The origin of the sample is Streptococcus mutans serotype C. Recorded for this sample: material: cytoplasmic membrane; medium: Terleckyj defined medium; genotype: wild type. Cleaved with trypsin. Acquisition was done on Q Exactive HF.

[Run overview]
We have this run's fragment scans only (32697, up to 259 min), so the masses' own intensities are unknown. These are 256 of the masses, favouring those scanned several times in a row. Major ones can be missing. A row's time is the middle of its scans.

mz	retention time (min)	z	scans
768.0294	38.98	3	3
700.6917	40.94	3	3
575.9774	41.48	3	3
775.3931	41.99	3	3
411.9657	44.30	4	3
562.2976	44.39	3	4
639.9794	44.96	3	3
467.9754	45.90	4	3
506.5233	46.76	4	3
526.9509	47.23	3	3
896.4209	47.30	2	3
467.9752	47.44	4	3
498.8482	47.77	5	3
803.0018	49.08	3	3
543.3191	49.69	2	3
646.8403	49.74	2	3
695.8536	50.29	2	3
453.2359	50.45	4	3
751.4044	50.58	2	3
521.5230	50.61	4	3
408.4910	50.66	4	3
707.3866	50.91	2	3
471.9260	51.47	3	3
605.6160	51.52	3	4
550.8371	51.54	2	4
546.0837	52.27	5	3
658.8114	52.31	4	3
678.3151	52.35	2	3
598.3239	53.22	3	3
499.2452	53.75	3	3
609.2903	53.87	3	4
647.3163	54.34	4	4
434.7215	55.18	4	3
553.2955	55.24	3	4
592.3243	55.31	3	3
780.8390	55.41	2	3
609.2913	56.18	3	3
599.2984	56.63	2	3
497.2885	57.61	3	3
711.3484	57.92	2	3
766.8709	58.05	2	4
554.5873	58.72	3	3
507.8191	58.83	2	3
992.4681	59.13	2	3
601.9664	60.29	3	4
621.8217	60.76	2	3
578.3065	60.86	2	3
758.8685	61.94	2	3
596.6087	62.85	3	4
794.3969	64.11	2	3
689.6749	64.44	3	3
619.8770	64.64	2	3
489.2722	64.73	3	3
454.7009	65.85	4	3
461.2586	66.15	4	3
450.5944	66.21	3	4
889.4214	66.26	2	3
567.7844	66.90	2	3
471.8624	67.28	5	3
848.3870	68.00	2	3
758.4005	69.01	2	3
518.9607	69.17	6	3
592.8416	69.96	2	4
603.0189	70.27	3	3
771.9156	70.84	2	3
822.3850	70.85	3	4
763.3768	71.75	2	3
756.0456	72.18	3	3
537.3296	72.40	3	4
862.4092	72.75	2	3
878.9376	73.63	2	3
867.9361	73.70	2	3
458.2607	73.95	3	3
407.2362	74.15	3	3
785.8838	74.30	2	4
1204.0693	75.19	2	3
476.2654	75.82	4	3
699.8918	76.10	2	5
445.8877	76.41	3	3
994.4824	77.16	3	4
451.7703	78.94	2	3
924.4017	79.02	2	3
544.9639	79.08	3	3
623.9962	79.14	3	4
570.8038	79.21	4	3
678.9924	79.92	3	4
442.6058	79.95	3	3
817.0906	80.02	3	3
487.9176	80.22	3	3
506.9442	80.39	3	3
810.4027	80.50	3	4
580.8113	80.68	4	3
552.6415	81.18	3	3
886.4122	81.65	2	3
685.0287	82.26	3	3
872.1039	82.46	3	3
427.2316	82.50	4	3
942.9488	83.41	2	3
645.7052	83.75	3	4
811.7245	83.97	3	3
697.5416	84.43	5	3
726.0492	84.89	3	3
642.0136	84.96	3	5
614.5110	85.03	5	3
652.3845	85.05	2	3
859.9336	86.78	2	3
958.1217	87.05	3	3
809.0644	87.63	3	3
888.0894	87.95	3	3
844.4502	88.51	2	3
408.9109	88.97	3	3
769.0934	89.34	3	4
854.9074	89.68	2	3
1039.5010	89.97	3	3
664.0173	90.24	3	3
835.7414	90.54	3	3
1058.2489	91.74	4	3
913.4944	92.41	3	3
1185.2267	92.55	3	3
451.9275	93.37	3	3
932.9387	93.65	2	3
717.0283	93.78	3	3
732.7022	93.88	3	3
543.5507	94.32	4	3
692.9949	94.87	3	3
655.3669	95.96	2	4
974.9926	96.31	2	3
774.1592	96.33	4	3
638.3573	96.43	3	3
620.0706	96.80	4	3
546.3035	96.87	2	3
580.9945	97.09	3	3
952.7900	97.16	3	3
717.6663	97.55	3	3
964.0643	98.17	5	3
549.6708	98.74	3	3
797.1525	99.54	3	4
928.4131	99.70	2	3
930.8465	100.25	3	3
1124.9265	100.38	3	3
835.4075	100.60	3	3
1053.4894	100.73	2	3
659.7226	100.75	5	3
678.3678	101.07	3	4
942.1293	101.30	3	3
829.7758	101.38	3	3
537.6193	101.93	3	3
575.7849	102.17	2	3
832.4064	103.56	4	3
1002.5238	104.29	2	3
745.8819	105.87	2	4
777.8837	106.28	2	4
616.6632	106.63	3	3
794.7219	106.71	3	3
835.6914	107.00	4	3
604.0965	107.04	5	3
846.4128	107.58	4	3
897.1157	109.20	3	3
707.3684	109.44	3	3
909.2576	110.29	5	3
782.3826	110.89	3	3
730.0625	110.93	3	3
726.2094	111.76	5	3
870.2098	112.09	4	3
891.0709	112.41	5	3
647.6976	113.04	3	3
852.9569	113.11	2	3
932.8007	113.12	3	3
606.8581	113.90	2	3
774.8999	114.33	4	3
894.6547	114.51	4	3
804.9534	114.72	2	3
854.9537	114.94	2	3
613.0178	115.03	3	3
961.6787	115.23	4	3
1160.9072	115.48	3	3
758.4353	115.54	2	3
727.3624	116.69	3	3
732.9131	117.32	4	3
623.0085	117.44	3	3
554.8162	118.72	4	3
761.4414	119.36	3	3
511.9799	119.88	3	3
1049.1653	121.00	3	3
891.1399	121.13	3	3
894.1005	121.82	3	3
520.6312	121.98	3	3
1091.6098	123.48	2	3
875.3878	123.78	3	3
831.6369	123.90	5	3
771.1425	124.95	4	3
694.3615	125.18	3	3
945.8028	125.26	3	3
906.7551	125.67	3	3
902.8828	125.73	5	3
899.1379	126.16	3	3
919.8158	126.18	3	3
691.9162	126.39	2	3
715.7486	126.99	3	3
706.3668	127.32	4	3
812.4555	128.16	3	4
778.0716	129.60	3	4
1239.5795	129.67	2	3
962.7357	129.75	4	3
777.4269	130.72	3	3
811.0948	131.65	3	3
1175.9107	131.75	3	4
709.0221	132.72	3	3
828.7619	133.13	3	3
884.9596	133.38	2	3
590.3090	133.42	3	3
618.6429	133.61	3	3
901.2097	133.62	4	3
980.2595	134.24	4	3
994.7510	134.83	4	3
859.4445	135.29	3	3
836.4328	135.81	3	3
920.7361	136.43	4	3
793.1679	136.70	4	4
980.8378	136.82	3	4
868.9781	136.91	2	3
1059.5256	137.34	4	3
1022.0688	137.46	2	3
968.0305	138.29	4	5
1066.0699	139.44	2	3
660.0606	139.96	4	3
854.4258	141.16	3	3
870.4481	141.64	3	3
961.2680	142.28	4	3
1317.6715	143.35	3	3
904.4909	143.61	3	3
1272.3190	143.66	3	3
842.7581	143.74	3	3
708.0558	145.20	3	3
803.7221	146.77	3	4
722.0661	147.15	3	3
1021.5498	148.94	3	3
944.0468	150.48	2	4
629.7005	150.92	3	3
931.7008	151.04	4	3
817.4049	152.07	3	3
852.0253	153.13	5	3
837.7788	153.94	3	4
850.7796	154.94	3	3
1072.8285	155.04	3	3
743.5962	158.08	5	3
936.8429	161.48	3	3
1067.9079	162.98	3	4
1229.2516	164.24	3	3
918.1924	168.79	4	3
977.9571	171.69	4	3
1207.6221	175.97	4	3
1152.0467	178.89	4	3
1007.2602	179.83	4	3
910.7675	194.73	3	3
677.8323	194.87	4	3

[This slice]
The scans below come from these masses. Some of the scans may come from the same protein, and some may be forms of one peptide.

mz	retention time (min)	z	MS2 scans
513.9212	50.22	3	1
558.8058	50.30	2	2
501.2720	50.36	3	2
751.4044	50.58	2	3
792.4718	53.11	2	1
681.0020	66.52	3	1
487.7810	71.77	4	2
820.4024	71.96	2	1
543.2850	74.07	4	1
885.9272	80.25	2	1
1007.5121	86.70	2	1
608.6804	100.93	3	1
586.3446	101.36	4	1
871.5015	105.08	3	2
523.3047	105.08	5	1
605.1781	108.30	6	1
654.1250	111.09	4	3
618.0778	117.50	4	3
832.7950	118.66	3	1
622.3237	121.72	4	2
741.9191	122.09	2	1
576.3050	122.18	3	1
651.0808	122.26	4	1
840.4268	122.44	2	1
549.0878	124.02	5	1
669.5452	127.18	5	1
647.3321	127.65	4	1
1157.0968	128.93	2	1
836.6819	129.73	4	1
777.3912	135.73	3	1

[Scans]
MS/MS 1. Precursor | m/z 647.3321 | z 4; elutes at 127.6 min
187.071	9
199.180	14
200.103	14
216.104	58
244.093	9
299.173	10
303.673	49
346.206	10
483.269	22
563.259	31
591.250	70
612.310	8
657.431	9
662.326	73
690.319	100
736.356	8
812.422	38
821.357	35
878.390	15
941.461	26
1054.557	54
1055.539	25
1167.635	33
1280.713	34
ID: DRN(+0.98)GFVMGEGAAVLILESLEHAQK selected as M+1
Assignment confidence: strong, 90%
Source protein: 3-oxoacyl-[acyl-carrier-protein] synthase 2 (fabF, A0AAX1K2D4)
What each peak is:
346.206,y3
483.269,y4
612.310,y5
812.422,y7
941.461,y8
1054.557,y9
1167.635,y10
1280.713,y11
591.250,b5
690.319,b6
821.357,b7
878.390,b8
563.259,a5
662.326,a6
187.071,internal-GE
200.103,internal-AQ
244.093,internal-GEG
299.173,internal-GAAV

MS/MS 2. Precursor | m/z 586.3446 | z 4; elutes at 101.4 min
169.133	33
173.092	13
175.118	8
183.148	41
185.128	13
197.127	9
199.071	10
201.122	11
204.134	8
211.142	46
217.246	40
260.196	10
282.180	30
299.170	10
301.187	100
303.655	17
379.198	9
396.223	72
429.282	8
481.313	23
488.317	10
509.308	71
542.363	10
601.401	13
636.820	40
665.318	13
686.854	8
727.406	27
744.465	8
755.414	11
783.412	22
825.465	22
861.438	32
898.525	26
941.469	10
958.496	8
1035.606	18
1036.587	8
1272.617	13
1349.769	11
ID: ALPLANIPVGTFIHNIELKPGK
Assignment confidence: strong, 90%
Source protein: Large ribosomal subunit protein uL2 (rplB, A0AAX1K108)
What each peak is:
204.134,y2
301.187,y3
429.282,y4
542.363,y5
898.525,y8
1035.606,y9
727.406,y13++
825.465,y15++
185.128,b2
282.180,b3
299.170,internal-LAN
396.223,internal-PLAN
509.308,internal-PLANI

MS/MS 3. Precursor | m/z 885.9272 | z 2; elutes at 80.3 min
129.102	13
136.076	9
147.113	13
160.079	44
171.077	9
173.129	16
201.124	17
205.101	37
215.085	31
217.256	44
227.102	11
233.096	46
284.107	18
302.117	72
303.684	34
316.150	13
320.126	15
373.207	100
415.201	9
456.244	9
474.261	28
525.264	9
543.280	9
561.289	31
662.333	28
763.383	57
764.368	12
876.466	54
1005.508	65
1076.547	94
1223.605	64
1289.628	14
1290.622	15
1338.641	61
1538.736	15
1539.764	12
ID: MTSLDFAEITTSTPEK
Assignment confidence: very strong, 99%
Source protein: Large ribosomal subunit protein uL2 (rplB, A0AAX1K108)
What each peak is:
147.113,y1
373.207,y3
474.261,y4
561.289,y5
662.333,y6
763.383,y7
876.466,y8
1005.508,y9
1076.547,y10
1223.605,y11
1338.641,y12
1538.736,y14
233.096,b2
320.126,b3
129.102,y1-H2O
456.244,y4-H2O
543.280,y5-H2O
215.085,b2-H2O
302.117,b3-H2O
415.201,b4-H2O
205.101,a2
173.129,internal-SL-CO
201.124,internal-SL
227.102,internal-PE
316.150,internal-SLD

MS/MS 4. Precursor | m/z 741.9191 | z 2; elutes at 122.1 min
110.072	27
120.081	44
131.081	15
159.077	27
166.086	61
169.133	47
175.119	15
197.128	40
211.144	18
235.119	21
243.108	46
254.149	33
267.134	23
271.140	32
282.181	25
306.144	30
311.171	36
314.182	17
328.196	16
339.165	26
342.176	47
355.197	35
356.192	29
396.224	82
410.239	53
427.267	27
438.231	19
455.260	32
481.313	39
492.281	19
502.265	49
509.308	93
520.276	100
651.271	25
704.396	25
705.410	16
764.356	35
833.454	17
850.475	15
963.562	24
ID: VGNALPLANIPVGTF
Assignment confidence: very strong, 99%
Source protein: Large ribosomal subunit protein uL2 (rplB, A0AAX1K108)
What each peak is:
166.086,y1
267.134,y2
520.276,y5
271.140,b3
342.176,b4
455.260,b5
850.475,b9
963.562,b10
306.144,y3-H2O
502.265,y5-H2O
438.231,b5-NH3
833.454,b9-NH3
314.182,a4
427.267,a5
243.108,internal-GNA
254.149,internal-PVG
282.181,internal-ALP
355.197,internal-PVGT
356.192,internal-GNAL
396.224,internal-NALP
509.308,internal-PLANI
120.081,imm F

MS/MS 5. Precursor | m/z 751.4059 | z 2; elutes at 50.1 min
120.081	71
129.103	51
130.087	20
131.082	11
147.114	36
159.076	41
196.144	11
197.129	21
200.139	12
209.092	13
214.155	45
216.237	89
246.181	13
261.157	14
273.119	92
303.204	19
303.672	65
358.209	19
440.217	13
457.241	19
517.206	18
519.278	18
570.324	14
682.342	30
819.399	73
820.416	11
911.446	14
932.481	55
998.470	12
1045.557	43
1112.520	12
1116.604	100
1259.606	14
ID: SANIALIHYTDGVK
Assignment confidence: very strong, 99%
Source protein: Large ribosomal subunit protein uL2 (rplB, A0AAX1K108)
What each peak is:
147.114,y1
246.181,y2
303.204,y3
519.278,y5
682.342,y6
819.399,y7
932.481,y8
1116.604,y10
159.076,b2
273.119,b3
457.241,b5
570.324,b6
129.103,y1-H2O
130.087,y1-NH3
440.217,b5-NH3
131.082,a2
517.206,internal-HYTD

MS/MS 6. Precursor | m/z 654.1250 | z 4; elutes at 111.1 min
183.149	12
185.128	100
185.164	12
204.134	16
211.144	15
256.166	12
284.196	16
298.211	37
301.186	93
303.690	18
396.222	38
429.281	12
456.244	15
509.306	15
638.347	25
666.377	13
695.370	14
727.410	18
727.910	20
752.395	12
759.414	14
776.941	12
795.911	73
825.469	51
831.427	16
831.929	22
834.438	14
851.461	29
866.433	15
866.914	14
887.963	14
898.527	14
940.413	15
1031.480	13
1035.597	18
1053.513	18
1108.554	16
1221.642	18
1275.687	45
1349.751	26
Compared with scan 2, this peptide measures about 271.12 Da heavier. Shared peaks include that scan's y2, y3, y4, y8, y9, y13++ and y15++. Moved by the same mass: scan 2's b2 to 456.244 (b5 here).
ID: VGN(+0.98)ALPLANIPVGTFIHNIELKPGK
Assignment confidence: strong, 85%
Source protein: Large ribosomal subunit protein uL2 (rplB, A0AAX1K108)
What each peak is:
204.134,y2
301.186,y3
429.281,y4
898.527,y8
1035.597,y9
727.410,y13++
776.941,y14++
825.469,y15++
456.244,b5
666.377,b7
851.461,b9
834.438,b9-NH3
396.222,internal-PLAN
509.306,internal-PLANI
727.910,y13++ isotope

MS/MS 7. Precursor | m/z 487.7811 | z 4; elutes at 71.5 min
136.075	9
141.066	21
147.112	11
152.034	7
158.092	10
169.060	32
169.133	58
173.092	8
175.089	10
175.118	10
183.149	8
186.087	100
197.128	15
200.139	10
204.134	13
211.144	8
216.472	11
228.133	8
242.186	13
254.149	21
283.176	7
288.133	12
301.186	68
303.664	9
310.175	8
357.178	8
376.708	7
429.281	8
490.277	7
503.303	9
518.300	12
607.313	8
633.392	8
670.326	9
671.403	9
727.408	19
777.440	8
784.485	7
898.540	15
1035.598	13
Against scan 2, the neutral mass is about 394.25 Da lighter. The peaks in common include that scan's y2, y3, y4, y8, y9 and y13++.
ID: ANIPVGTFIHNIELKPGK
Assignment confidence: very strong, 99%
Source protein: Large ribosomal subunit protein uL2 (rplB, A0AAX1K108)
What each peak is:
147.112,y1
204.134,y2
301.186,y3
429.281,y4
671.403,y6
784.485,y7
898.540,y8
1035.598,y9
518.300,y9++
727.408,y13++
186.087,b2
283.176,y3-H2O
169.060,b2-NH3
158.092,a2
169.133,internal-PV-CO
183.149,internal-IP-CO
197.128,internal-PV
200.139,internal-NI-CO
211.144,internal-IP
228.133,internal-NI
242.186,internal-LK
254.149,internal-PVG
357.178,internal-NIE

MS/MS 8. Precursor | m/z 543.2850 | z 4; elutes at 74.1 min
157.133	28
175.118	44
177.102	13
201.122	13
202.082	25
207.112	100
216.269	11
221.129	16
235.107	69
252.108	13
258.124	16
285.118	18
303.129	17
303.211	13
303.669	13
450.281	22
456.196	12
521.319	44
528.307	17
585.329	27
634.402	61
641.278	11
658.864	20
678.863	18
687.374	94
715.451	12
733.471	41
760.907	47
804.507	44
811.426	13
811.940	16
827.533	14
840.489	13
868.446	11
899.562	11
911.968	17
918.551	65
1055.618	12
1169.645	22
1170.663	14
ID: YAISNTFGFGGHNAVLAFKR
Assignment confidence: very strong, 99%
Source protein: 3-oxoacyl-[acyl-carrier-protein] synthase 2 (fabF, A0AAX1K2D4)
What each peak is:
175.118,y1
303.211,y2
450.281,y3
521.319,y4
634.402,y5
733.471,y6
804.507,y7
918.551,y8
1055.618,y9
528.307,y9++
1169.645,y11
585.329,y11++
658.864,y12++
687.374,y13++
760.907,y14++
811.426,y15++
868.446,y16++
911.968,y17++
235.107,b2
678.863,y13-NH3++
207.112,a2
201.122,internal-IS
202.082,internal-SN
252.108,internal-HN
285.118,internal-SNT-H2O
303.129,internal-SNT

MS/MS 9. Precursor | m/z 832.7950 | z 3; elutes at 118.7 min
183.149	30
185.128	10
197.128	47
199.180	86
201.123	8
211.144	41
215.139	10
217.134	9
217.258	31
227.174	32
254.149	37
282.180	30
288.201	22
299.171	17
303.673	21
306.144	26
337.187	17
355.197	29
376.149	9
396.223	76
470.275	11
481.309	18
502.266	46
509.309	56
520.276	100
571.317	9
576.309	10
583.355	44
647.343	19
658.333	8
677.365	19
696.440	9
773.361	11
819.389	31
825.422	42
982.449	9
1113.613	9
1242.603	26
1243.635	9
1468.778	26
ID: IISGSEADIKVGNALPLANIPVGTF
Assignment confidence: strong, 90%
Source protein: Large ribosomal subunit protein uL2 (rplB, A0AAX1K108)
What each peak is:
520.276,y5
227.174,b2
658.333,b7
773.361,b8
1113.613,b11
1468.778,b15
306.144,y3-H2O
502.266,y5-H2O
199.180,a2
254.149,internal-PVG
282.180,internal-ALP
299.171,internal-NAL
355.197,internal-PVGT
396.223,internal-NALP
509.309,internal-PLANI

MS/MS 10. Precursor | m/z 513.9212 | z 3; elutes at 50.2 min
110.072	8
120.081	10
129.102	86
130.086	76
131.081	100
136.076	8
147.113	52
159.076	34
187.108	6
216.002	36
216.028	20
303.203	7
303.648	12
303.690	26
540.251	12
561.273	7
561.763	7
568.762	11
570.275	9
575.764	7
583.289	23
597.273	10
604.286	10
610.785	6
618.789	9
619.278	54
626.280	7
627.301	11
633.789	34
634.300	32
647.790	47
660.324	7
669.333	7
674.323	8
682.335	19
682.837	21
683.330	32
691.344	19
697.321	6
ID: no peptide assigned

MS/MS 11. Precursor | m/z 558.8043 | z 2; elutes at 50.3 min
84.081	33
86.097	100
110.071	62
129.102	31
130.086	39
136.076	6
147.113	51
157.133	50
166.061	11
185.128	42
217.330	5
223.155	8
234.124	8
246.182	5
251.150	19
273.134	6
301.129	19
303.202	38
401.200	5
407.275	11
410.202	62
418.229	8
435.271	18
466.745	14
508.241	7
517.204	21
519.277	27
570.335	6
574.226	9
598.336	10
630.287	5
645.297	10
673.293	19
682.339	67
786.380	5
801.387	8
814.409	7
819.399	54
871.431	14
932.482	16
Compared with scan 5, this peptide measures about 385.20 Da lighter. Recurring here: scan 5's y1, y2, y3, y5, y6, y7 and y8.
ID: ALIHYTDGVK
Assignment confidence: very strong, 99%
Source protein: Large ribosomal subunit protein uL2 (rplB, A0AAX1K108)
What each peak is:
147.113,y1
246.182,y2
303.202,y3
418.229,y4
519.277,y5
682.339,y6
819.399,y7
410.202,y7++
932.482,y8
466.745,y8++
185.128,b2
435.271,b4
598.336,b5
814.409,b7
871.431,b8
129.102,y1-H2O
130.086,y1-NH3
401.200,y4-NH3
801.387,y7-H2O
157.133,a2
407.275,a4
570.335,a5
223.155,internal-IH-CO
251.150,internal-IH
273.134,internal-HY-CO
301.129,internal-HY
517.204,internal-HYTD
84.081,imm K-NH3
86.097,imm L/I
110.071,imm H
136.076,imm Y

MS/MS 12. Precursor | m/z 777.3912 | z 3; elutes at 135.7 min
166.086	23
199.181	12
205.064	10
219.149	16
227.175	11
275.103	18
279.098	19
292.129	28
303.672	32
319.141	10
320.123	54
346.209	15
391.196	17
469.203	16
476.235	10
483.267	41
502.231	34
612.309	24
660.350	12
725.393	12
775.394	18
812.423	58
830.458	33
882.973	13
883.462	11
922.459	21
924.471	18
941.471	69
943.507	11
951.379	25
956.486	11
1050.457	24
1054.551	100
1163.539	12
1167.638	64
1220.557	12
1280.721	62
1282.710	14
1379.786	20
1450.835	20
ID: N(+0.98)GFVM(+15.99)GEGAAVLILESLEHAQK
Assignment confidence: strong, 95%
Source protein: 3-oxoacyl-[acyl-carrier-protein] synthase 2 (fabF, A0AAX1K2D4)
What each peak is:
346.209,y3
483.267,y4
612.309,y5
725.393,y6
812.423,y7
941.471,y8
1054.551,y9
1167.638,y10
1280.721,y11
1379.786,y12
1450.835,y13
882.973,y17++
956.486,y18++
320.123,b3
951.379,b10
1050.457,b11
1163.539,b12
502.231,b5-CH4SO
292.129,a3
199.181,internal-LI-CO
205.064,internal-M(+15.99)G
227.175,internal-LI

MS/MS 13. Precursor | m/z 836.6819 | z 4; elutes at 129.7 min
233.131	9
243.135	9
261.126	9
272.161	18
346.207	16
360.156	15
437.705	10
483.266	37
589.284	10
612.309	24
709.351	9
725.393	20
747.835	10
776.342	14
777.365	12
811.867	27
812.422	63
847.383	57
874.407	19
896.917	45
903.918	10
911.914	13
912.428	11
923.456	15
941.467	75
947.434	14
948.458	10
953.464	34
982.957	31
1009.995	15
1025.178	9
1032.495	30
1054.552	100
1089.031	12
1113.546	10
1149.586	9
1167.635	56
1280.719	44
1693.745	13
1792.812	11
Relative to scan 12, the neutral mass is about 1013.55 Da heavier. The peaks in common include scan 12's y4, y5, y6, y7, y8, y9, y10 and y11.
ID: SAIPFDKDRN(+0.98)GFVMGEGAAVLILESLEHAQK
Assignment confidence: moderate, 70%
Source protein: 3-oxoacyl-[acyl-carrier-protein] synthase 2 (fabF, A0AAX1K2D4), if the peptide is right
What each peak is:
346.207,y3
483.266,y4
612.309,y5
725.393,y6
812.422,y7
941.467,y8
1054.552,y9
1167.635,y10
1280.719,y11
272.161,b3
947.434,b18++
982.957,b19++
1032.495,b20++
1089.031,b21++
923.456,y8-H2O
874.407,b16-H2O++
243.135,internal-LE
360.156,internal-PFD

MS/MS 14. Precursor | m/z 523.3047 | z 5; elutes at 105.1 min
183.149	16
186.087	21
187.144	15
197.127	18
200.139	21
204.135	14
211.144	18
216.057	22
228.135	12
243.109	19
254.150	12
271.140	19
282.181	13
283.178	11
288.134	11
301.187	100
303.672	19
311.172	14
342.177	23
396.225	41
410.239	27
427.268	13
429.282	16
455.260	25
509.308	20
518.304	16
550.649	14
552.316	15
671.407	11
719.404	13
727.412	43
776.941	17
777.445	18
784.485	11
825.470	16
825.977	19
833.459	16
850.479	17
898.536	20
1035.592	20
Against scan 6, this peptide measures about 0.98 Da lighter. Recurring here: scan 6's y2, y3, y4, y8, y9, y13++, y14++ and y15++. Moved by the same mass: scan 6's b5 to 455.260, b9 to 850.479.
ID: VGNALPLANIPVGTFIHNIELKPGK
Assignment confidence: very strong, 99%
Source protein: Large ribosomal subunit protein uL2 (rplB, A0AAX1K108)
What each peak is:
204.135,y2
301.187,y3
429.282,y4
671.407,y6
784.485,y7
898.536,y8
1035.592,y9
518.304,y9++
727.412,y13++
776.941,y14++
825.470,y15++
550.649,y15+++
271.140,b3
342.177,b4
455.260,b5
552.316,b6
850.479,b9
283.178,y3-H2O
719.404,b8-NH3
833.459,b9-NH3
427.268,a5
183.149,internal-LP-CO
186.087,internal-NA
197.127,internal-PV
200.139,internal-NI-CO
211.144,internal-LP
228.135,internal-NI
243.109,internal-GNA
254.150,internal-PVG
282.181,internal-ALP
396.225,internal-NALP
509.308,internal-PLANI
777.445,y14++ isotope
825.977,y15++ isotope

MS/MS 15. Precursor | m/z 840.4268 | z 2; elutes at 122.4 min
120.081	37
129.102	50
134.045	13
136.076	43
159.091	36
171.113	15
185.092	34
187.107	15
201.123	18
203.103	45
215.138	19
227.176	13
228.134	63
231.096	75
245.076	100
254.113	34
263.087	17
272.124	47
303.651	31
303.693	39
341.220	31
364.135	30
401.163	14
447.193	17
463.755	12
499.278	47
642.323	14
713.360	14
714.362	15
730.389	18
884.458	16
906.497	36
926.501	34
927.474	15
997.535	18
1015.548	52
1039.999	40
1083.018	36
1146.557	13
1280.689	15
ID: IGIGGFNALTALSTTED
Assignment confidence: strong, 90%
Source protein: 3-oxoacyl-[acyl-carrier-protein] synthase 2 (fabF, A0AAX1K2D4)
What each peak is:
134.045,y1
263.087,y2
364.135,y3
171.113,b2
341.220,b4
730.389,b8
1015.548,b11
245.076,y2-H2O
642.323,b7-NH3
713.360,b8-NH3
926.501,b10-H2O
228.134,internal-GIG
120.081,imm F

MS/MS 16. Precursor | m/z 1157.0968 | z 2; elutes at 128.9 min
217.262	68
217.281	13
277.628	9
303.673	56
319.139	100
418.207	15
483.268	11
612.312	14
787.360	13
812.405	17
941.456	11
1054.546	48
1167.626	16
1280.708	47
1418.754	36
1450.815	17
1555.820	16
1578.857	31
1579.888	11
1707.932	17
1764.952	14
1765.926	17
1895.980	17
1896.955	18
Relative to scan 12, this peptide measures about 16.97 Da lighter. Shared peaks include that scan's y4, y5, y8, y9, y10, y11 and y13.
ID: NGFVMGEGAAVLILESLEHAQK
Assignment confidence: very strong, 99%
Source protein: 3-oxoacyl-[acyl-carrier-protein] synthase 2 (fabF, A0AAX1K2D4)
What each peak is:
483.268,y4
612.312,y5
941.456,y8
1054.546,y9
1167.626,y10
1280.708,y11
1450.815,y13
1578.857,y15
1707.932,y16
1764.952,y17
1895.980,y18
319.139,b3
418.207,b4

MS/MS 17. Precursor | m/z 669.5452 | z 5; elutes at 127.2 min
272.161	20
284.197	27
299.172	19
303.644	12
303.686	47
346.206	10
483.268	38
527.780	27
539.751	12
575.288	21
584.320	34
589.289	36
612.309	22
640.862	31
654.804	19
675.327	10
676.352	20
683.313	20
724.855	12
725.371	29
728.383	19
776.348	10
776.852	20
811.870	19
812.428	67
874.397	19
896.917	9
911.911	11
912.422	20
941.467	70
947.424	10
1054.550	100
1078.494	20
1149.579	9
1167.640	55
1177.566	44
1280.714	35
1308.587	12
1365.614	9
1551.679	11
Relative to scan 12, the neutral mass is about 1013.54 Da heavier. Shared peaks include scan 12's y3, y4, y5, y7, y8, y9, y10 and y11.
ID: SAIPFDKDRN(+0.98)GFVMGEGAAVLILESLEHAQK
Assignment confidence: moderate, 70%
Not ruled out: SAIPFDKDR(+0.98)NGFVMGEGAAVLILESLEHAQK [very weak, 5%]
Localization is not certain.
Source protein: 3-oxoacyl-[acyl-carrier-protein] synthase 2 (fabF, A0AAX1K2D4), if the peptide is right
What each peak is (best match):
346.206,y3
483.268,y4
612.309,y5
812.428,y7
941.467,y8
1054.550,y9
527.780,y9++
1167.640,y10
584.320,y10++
1280.714,y11
640.862,y11++
272.161,b3
675.327,b12++
724.855,b13++
589.289,b16+++
911.911,b17++
874.397,b16-H2O++
284.197,internal-AVL
299.172,internal-GAAV

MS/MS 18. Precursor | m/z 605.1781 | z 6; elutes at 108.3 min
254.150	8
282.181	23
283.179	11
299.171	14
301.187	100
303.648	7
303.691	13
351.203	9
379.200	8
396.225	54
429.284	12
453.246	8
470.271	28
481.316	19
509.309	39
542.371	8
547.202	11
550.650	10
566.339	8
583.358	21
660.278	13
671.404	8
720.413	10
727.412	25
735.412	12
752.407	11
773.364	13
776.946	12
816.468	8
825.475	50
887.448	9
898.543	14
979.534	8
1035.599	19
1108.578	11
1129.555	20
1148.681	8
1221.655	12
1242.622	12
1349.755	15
Against scan 14, this peptide measures about 1013.54 Da heavier. Shared peaks include that scan's y4, y6, y8, y9, y13++, y14++, y15++ and y15+++.
ID: IISGSEADIKVGNALPLANIPVGTFIHNIELKPGK
Assignment confidence: strong, 90%
Source protein: Large ribosomal subunit protein uL2 (rplB, A0AAX1K108)
What each peak is:
301.187,y3
429.284,y4
542.371,y5
671.404,y6
898.543,y8
1035.599,y9
1148.681,y10
727.412,y13++
776.946,y14++
825.475,y15++
550.650,y15+++
773.364,b8
283.179,y3-H2O
816.468,y15-H2O++
254.150,internal-PVG
282.181,internal-ALP
299.171,internal-NAL
396.225,internal-NALP
509.309,internal-PLANI

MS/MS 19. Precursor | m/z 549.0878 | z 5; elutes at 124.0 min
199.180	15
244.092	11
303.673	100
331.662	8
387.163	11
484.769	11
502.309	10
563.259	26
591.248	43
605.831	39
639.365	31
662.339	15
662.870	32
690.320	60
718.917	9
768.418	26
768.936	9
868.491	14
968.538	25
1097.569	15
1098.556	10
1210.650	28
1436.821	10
ID: DRN(+0.98)GFVMGEGAAVLILESLEHAQKR
Assignment confidence: strong, 85%
Source protein: 3-oxoacyl-[acyl-carrier-protein] synthase 2 (fabF, A0AAX1K2D4)
What each peak is:
502.309,y4
639.365,y5
768.418,y6
968.538,y8
484.769,y8++
1097.569,y9
1210.650,y10
605.831,y10++
1436.821,y12
718.917,y12++
387.163,b3
591.248,b5
690.320,b6
563.259,a5
244.092,internal-GEG

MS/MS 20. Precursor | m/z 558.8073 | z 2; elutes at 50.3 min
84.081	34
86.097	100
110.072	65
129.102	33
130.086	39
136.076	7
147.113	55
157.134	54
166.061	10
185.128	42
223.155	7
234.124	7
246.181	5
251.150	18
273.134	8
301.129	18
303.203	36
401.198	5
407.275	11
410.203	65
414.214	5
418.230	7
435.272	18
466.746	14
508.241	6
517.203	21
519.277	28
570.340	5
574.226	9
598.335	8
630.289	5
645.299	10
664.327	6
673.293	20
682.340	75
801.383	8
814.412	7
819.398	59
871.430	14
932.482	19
Same precursor as scan 11 and at about the same time. The peaks in common include that scan's y3, y4, y5, y6, y7, y7++, y8 and y8++.
ID: ALIHYTDGVK
Assignment confidence: very strong, 99%
Source protein: Large ribosomal subunit protein uL2 (rplB, A0AAX1K108)
What each peak is:
147.113,y1
246.181,y2
303.203,y3
418.230,y4
519.277,y5
682.340,y6
819.398,y7
410.203,y7++
932.482,y8
466.746,y8++
185.128,b2
435.272,b4
598.335,b5
814.412,b7
871.430,b8
129.102,y1-H2O
130.086,y1-NH3
401.198,y4-NH3
664.327,y6-H2O
801.383,y7-H2O
157.134,a2
407.275,a4
570.340,a5
223.155,internal-IH-CO
251.150,internal-IH
273.134,internal-HY-CO
301.129,internal-HY
414.214,internal-IHY
517.203,internal-HYTD
84.081,imm K-NH3
86.097,imm L/I
110.072,imm H
136.076,imm Y

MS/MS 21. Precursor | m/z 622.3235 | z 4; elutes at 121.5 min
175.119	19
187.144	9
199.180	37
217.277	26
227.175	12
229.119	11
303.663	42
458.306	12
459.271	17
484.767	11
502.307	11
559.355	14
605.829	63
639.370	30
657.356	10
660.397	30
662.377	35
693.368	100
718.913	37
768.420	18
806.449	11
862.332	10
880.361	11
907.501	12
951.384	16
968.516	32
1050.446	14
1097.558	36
Compared with scan 12, this peptide measures about 156.11 Da heavier. The peaks in common include scan 12's b10 and b11. Shifted by that mass: that scan's y4 to 639.370 (y5 here), y5 to 768.420 (y6 here), y7 to 968.516 (y8 here).
ID: N(+0.98)GFVM(+15.99)GEGAAVLILESLEHAQKR
Assignment confidence: strong, 90%
Source protein: 3-oxoacyl-[acyl-carrier-protein] synthase 2 (fabF, A0AAX1K2D4)
What each peak is:
175.119,y1
502.307,y4
639.370,y5
768.420,y6
968.516,y8
484.767,y8++
1097.558,y9
605.829,y10++
662.377,y11++
718.913,y12++
880.361,b9
951.384,b10
1050.446,b11
862.332,b9-H2O
199.180,internal-LI-CO
227.175,internal-LI

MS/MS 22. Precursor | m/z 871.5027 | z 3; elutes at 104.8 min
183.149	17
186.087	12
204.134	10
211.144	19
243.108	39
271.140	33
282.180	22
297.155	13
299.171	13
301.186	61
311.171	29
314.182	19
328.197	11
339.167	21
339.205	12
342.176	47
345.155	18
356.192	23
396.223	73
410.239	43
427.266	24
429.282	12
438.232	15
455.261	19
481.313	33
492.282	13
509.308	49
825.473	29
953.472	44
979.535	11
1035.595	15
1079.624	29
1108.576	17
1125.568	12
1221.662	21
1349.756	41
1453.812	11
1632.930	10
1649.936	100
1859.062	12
Same neutral mass as scan 14, in a different charge state and at about the same time. Shared peaks include scan 14's b3, b4, b5, y2, y3, y4, y9 and y15++.
ID: VGNALPLANIPVGTFIHNIELKPGK
Assignment confidence: strong, 90%
Source protein: Large ribosomal subunit protein uL2 (rplB, A0AAX1K108)
What each peak is:
204.134,y2
301.186,y3
429.282,y4
1035.595,y9
1453.812,y13
1649.936,y15
825.473,y15++
1079.624,y20++
271.140,b3
342.176,b4
455.261,b5
1859.062,y17-H2O
438.232,b5-NH3
314.182,a4
427.266,a5
243.108,internal-GNA
282.180,internal-ALP
299.171,internal-NAL
356.192,internal-GNAL
396.223,internal-NALP
509.308,internal-PLANI

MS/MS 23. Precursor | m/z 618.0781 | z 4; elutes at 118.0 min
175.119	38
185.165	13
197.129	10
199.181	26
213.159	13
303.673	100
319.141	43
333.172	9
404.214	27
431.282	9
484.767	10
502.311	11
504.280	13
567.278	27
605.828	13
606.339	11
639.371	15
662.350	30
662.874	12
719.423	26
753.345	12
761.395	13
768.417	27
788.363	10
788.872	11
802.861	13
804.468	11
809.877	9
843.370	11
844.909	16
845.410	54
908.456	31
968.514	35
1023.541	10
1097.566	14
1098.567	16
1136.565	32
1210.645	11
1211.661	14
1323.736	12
Compared with scan 16, this peptide measures about 156.10 Da heavier. Shared peaks include that scan's b3. Moved by the same mass: that scan's y4 to 639.371 (y5 here), y5 to 768.417 (y6 here), y8 to 1097.566 (y9 here), y9 to 1210.645 (y10 here), y10 to 1323.736 (y11 here).
ID: NGFVMGEGAAVLILESLEHAQKR
Assignment confidence: strong, 90%
Source protein: 3-oxoacyl-[acyl-carrier-protein] synthase 2 (fabF, A0AAX1K2D4)
What each peak is:
175.119,y1
502.311,y4
639.371,y5
768.417,y6
968.514,y8
484.767,y8++
1097.566,y9
1210.645,y10
605.828,y10++
1323.736,y11
319.141,b3
1098.567,y9 isotope

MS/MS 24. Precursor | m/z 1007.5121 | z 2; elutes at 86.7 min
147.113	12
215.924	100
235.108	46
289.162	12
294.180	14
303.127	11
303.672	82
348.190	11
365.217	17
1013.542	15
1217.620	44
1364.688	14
Against scan 8, the neutral mass is about 156.10 Da lighter. Shared peaks include that scan's b2. Moved by the same mass: scan 8's y2 to 147.113 (y1 here), y3 to 294.180 (y2 here), y4 to 365.217 (y3 here), y11 to 1013.542 (y10 here).
ID: YAISNTFGFGGHNAVLAFK
Assignment confidence: strong, 90%
Source protein: 3-oxoacyl-[acyl-carrier-protein] synthase 2 (fabF, A0AAX1K2D4)
What each peak is:
147.113,y1
294.180,y2
365.217,y3
1013.542,y10
1217.620,y12
1364.688,y13
235.108,b2
348.190,b3
303.127,internal-SNT

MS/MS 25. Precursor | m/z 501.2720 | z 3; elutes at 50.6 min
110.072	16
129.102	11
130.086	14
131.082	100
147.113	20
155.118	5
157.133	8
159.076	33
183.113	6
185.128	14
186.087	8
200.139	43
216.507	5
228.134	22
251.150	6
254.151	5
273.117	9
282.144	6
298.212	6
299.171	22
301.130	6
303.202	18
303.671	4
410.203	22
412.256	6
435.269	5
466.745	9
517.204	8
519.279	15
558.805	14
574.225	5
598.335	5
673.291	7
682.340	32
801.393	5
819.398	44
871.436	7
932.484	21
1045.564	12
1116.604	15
Same neutral mass as scan 5, at another charge. Recurring here: that scan's b3, y1, y3, y5, y6, y7, y8 and y10.
ID: SANIALIHYTDGVK
Assignment confidence: very strong, 99%
Source protein: Large ribosomal subunit protein uL2 (rplB, A0AAX1K108)
What each peak is:
147.113,y1
303.202,y3
519.279,y5
682.340,y6
819.398,y7
410.203,y7++
932.484,y8
466.745,y8++
1045.564,y9
1116.604,y10
558.805,y10++
159.076,b2
273.117,b3
129.102,y1-H2O
130.086,y1-NH3
801.393,y7-H2O
131.082,a2
157.133,internal-IA-CO
185.128,internal-IA
186.087,internal-AN
200.139,internal-NI-CO
228.134,internal-NI
251.150,internal-IH
298.212,internal-IAL
299.171,internal-ANI
301.130,internal-HY
412.256,internal-NIAL
435.269,internal-ALIH
517.204,internal-HYTD
110.072,imm H

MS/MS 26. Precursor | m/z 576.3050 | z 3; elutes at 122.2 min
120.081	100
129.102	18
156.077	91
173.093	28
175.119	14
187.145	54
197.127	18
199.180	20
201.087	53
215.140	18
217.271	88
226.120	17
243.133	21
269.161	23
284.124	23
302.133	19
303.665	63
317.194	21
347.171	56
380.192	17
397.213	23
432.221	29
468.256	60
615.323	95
ID: AETILEVENIFAQIH
Assignment confidence: very strong, 99%
Source protein: tRNA-dihydrouridine synthase (SMU_187c, Q8DW83)
What each peak is:
156.077,y1
269.161,y2
397.213,y3
468.256,y4
615.323,y5
201.087,b2
302.133,b3
380.192,y3-NH3
226.120,y4-NH3++
284.124,b3-H2O
173.093,a2
187.145,internal-TI-CO
197.127,internal-TI-H2O
215.140,internal-TI
243.133,internal-LE
347.171,internal-FAQ
120.081,imm F

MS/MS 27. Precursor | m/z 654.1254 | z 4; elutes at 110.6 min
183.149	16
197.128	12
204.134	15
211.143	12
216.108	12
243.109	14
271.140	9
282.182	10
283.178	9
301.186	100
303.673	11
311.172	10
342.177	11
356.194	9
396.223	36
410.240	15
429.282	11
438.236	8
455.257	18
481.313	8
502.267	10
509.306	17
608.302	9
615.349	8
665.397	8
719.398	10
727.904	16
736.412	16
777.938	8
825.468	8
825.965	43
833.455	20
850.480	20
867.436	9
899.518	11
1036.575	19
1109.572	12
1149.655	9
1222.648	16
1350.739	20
The same precursor as scan 6. A modification may sit on another residue here, which would move the fragments between the two sites. Recurring here: scan 6's y2, y3 and y4.
ID: VGNALPLANIPVGTFIHN(+0.98)IELKPGK
Assignment confidence: strong, 90%
Source protein: Large ribosomal subunit protein uL2 (rplB, A0AAX1K108)
What each peak is:
204.134,y2
301.186,y3
429.282,y4
899.518,y8
1036.575,y9
1149.655,y10
727.904,y13++
825.965,y15++
271.140,b3
342.177,b4
455.257,b5
665.397,b7
850.480,b9
283.178,y3-H2O
438.236,b5-NH3
833.455,b9-NH3
183.149,internal-LP-CO
197.128,internal-PV
211.143,internal-LP
243.109,internal-GNA
282.182,internal-ALP
356.194,internal-GNAL
396.223,internal-NALP
502.267,internal-PVGTF
509.306,internal-PLANI
615.349,internal-PVGTFI

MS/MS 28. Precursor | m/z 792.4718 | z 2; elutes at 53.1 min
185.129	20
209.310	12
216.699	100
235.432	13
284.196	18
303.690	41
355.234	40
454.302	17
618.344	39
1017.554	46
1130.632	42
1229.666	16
ID: AIVAVLGKDVPVSSTK
Assignment confidence: strong, 90%
Source protein: 3-oxoacyl-[acyl-carrier-protein] synthase 2 (fabF, A0AAX1K2D4)
What each peak is:
618.344,y6
1017.554,y10
1130.632,y11
185.129,b2
284.196,b3
355.234,b4
454.302,b5

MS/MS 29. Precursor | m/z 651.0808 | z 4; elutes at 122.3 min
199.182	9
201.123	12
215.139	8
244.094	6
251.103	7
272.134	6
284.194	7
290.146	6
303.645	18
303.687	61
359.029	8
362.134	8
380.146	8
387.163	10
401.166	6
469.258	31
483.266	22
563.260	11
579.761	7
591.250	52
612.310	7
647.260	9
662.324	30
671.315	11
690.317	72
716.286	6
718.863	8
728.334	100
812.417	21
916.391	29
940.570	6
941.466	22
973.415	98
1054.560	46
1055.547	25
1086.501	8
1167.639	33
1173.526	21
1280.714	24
Relative to scan 12, the neutral mass is about 271.14 Da heavier. The peaks in common include scan 12's y4, y5, y7, y8, y9, y10 and y11.
ID: DRN(+0.98)GFVM(+15.99)GEGAAVLILESLEHAQK
Assignment confidence: strong, 85%
Source protein: 3-oxoacyl-[acyl-carrier-protein] synthase 2 (fabF, A0AAX1K2D4)
What each peak is:
483.266,y4
612.310,y5
812.417,y7
941.466,y8
1054.560,y9
1167.639,y10
1280.714,y11
272.134,b2
387.163,b3
591.250,b5
690.317,b6
662.324,a6
244.094,internal-GEG
284.194,internal-AVL

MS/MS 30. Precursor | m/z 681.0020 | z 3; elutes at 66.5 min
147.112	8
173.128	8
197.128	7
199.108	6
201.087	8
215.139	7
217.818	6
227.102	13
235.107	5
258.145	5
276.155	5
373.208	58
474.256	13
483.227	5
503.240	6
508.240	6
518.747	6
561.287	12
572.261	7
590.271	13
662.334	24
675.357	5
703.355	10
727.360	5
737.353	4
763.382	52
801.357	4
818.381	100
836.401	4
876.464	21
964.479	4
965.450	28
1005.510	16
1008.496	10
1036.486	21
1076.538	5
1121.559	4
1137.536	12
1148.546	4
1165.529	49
Compared with scan 3, the neutral mass is about 270.14 Da heavier. Recurring here: scan 3's y3, y4, y5, y6, y7, y8, y9 and y10. Shifted by that mass: that scan's b2 to 503.240 (b4 here), b3 to 590.271 (b5 here).
ID: RNMTSLDFAEITTSTPEK
Assignment confidence: very strong, 99%
Source protein: Large ribosomal subunit protein uL2 (rplB, A0AAX1K108)
What each peak is:
147.112,y1
276.155,y2
373.208,y3
474.256,y4
561.287,y5
662.334,y6
763.382,y7
876.464,y8
1005.510,y9
1076.538,y10
503.240,b4
590.271,b5
703.355,b6
818.381,b7
965.450,b8
483.227,b8++
1036.486,b9
518.747,b9++
1165.529,b10
258.145,y2-H2O
572.261,b5-H2O
801.357,b7-NH3
675.357,a6
1008.496,a9
1137.536,a10
197.128,internal-IT-H2O
199.108,internal-TP
201.087,internal-AE
215.139,internal-IT
227.102,internal-PE

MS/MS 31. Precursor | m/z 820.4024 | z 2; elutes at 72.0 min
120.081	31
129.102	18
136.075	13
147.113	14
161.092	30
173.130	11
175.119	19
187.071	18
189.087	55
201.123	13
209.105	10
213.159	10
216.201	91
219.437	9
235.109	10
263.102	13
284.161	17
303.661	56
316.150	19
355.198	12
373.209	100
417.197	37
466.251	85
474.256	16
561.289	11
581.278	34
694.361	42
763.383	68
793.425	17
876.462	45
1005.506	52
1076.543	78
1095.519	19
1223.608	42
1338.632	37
Relative to scan 3, this peptide measures about 131.05 Da lighter. Recurring here: that scan's y4, y5, y7, y8, y9, y10, y11 and y12.
ID: TSLDFAEITTSTPEK
Assignment confidence: very strong, 99%
Source protein: Large ribosomal subunit protein uL2 (rplB, A0AAX1K108)
What each peak is:
147.113,y1
373.209,y3
474.256,y4
561.289,y5
763.383,y7
876.462,y8
1005.506,y9
1076.543,y10
1223.608,y11
1338.632,y12
189.087,b2
417.197,b4
129.102,y1-H2O
355.198,y3-H2O
284.161,b3-H2O
161.092,a2
173.130,internal-SL-CO
201.123,internal-SL
235.109,internal-DF-CO
263.102,internal-DF
316.150,internal-SLD
120.081,imm F

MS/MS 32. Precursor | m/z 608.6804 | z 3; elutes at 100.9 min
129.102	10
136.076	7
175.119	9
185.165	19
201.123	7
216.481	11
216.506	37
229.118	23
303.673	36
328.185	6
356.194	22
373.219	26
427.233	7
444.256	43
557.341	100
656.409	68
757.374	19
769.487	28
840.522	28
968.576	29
ID: IDVTNNVVQALVIAPTR selected as M+1
Assignment confidence: strong, 90%
Source protein: DEAD-box ATP-dependent RNA helicase CshA (cshA, A0AAX1K0W5)
What each peak is:
175.119,y1
373.219,y3
444.256,y4
557.341,y5
656.409,y6
769.487,y7
840.522,y8
968.576,y9
229.118,b2
328.185,b3
356.194,y3-NH3
427.233,y4-NH3
201.123,a2

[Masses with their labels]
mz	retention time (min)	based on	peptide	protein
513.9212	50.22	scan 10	not assigned	-
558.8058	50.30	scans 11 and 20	ALIHYTDGVK	rplB
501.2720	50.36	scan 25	SANIALIHYTDGVK	rplB
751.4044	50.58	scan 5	SANIALIHYTDGVK	rplB
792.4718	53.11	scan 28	AIVAVLGKDVPVSSTK	fabF
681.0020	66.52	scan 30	RNMTSLDFAEITTSTPEK	rplB
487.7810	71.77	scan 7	ANIPVGTFIHNIELKPGK	rplB
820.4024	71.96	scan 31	TSLDFAEITTSTPEK	rplB
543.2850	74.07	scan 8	YAISNTFGFGGHNAVLAFKR	fabF
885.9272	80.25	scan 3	MTSLDFAEITTSTPEK	rplB
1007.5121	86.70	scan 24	YAISNTFGFGGHNAVLAFK	fabF
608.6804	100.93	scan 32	IDVTNNVVQALVIAPTR selected as M+1	cshA
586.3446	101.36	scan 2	ALPLANIPVGTFIHNIELKPGK	rplB
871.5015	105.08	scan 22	VGNALPLANIPVGTFIHNIELKPGK	rplB
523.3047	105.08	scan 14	VGNALPLANIPVGTFIHNIELKPGK	rplB
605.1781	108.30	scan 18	IISGSEADIKVGNALPLANIPVGTFIHNIELKPGK	rplB
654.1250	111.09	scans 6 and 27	VGNALPLANIPVGTFIHN(+0.98)IELKPGK	rplB
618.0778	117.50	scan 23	NGFVMGEGAAVLILESLEHAQKR	fabF
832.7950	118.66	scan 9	IISGSEADIKVGNALPLANIPVGTF	rplB
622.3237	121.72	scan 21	N(+0.98)GFVM(+15.99)GEGAAVLILESLEHAQKR	fabF
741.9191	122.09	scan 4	VGNALPLANIPVGTF	rplB
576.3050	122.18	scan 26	AETILEVENIFAQIH	tRNA-dihydrouridine synthase (Q8DW83)
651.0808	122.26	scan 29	DRN(+0.98)GFVM(+15.99)GEGAAVLILESLEHAQK	fabF
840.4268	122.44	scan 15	IGIGGFNALTALSTTED	fabF
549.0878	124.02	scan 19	DRN(+0.98)GFVMGEGAAVLILESLEHAQKR	fabF
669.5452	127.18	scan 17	SAIPFDKDRN(+0.98)GFVMGEGAAVLILESLEHAQK (uncertain)	fabF, if the peptide is right
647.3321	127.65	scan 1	DRN(+0.98)GFVMGEGAAVLILESLEHAQK selected as M+1	fabF
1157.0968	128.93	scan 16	NGFVMGEGAAVLILESLEHAQK	fabF
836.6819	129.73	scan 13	SAIPFDKDRN(+0.98)GFVMGEGAAVLILESLEHAQK (uncertain)	fabF, if the peptide is right
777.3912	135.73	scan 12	N(+0.98)GFVM(+15.99)GEGAAVLILESLEHAQK	fabF

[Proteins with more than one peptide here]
- Scans 1, 8, 12, 15, 16, 19, 21, 23, 24, 28 and 29: 8 peptides of 3-oxoacyl-[acyl-carrier-protein] synthase 2 (fabF, A0AAX1K2D4). These scans cover residues 198-214, 225-249, 317-332 and 388-407 of its 410 residues. Scans 13 and 17 may belong here too.
- Scans 2, 3, 4, 5, 6, 7, 9, 11, 14, 18, 20, 22, 25, 27, 30 and 31: 11 peptides of Large ribosomal subunit protein uL2 (rplB, A0AAX1K108). These scans cover residues 14-31, 88-101 and 116-150 of its 277 residues.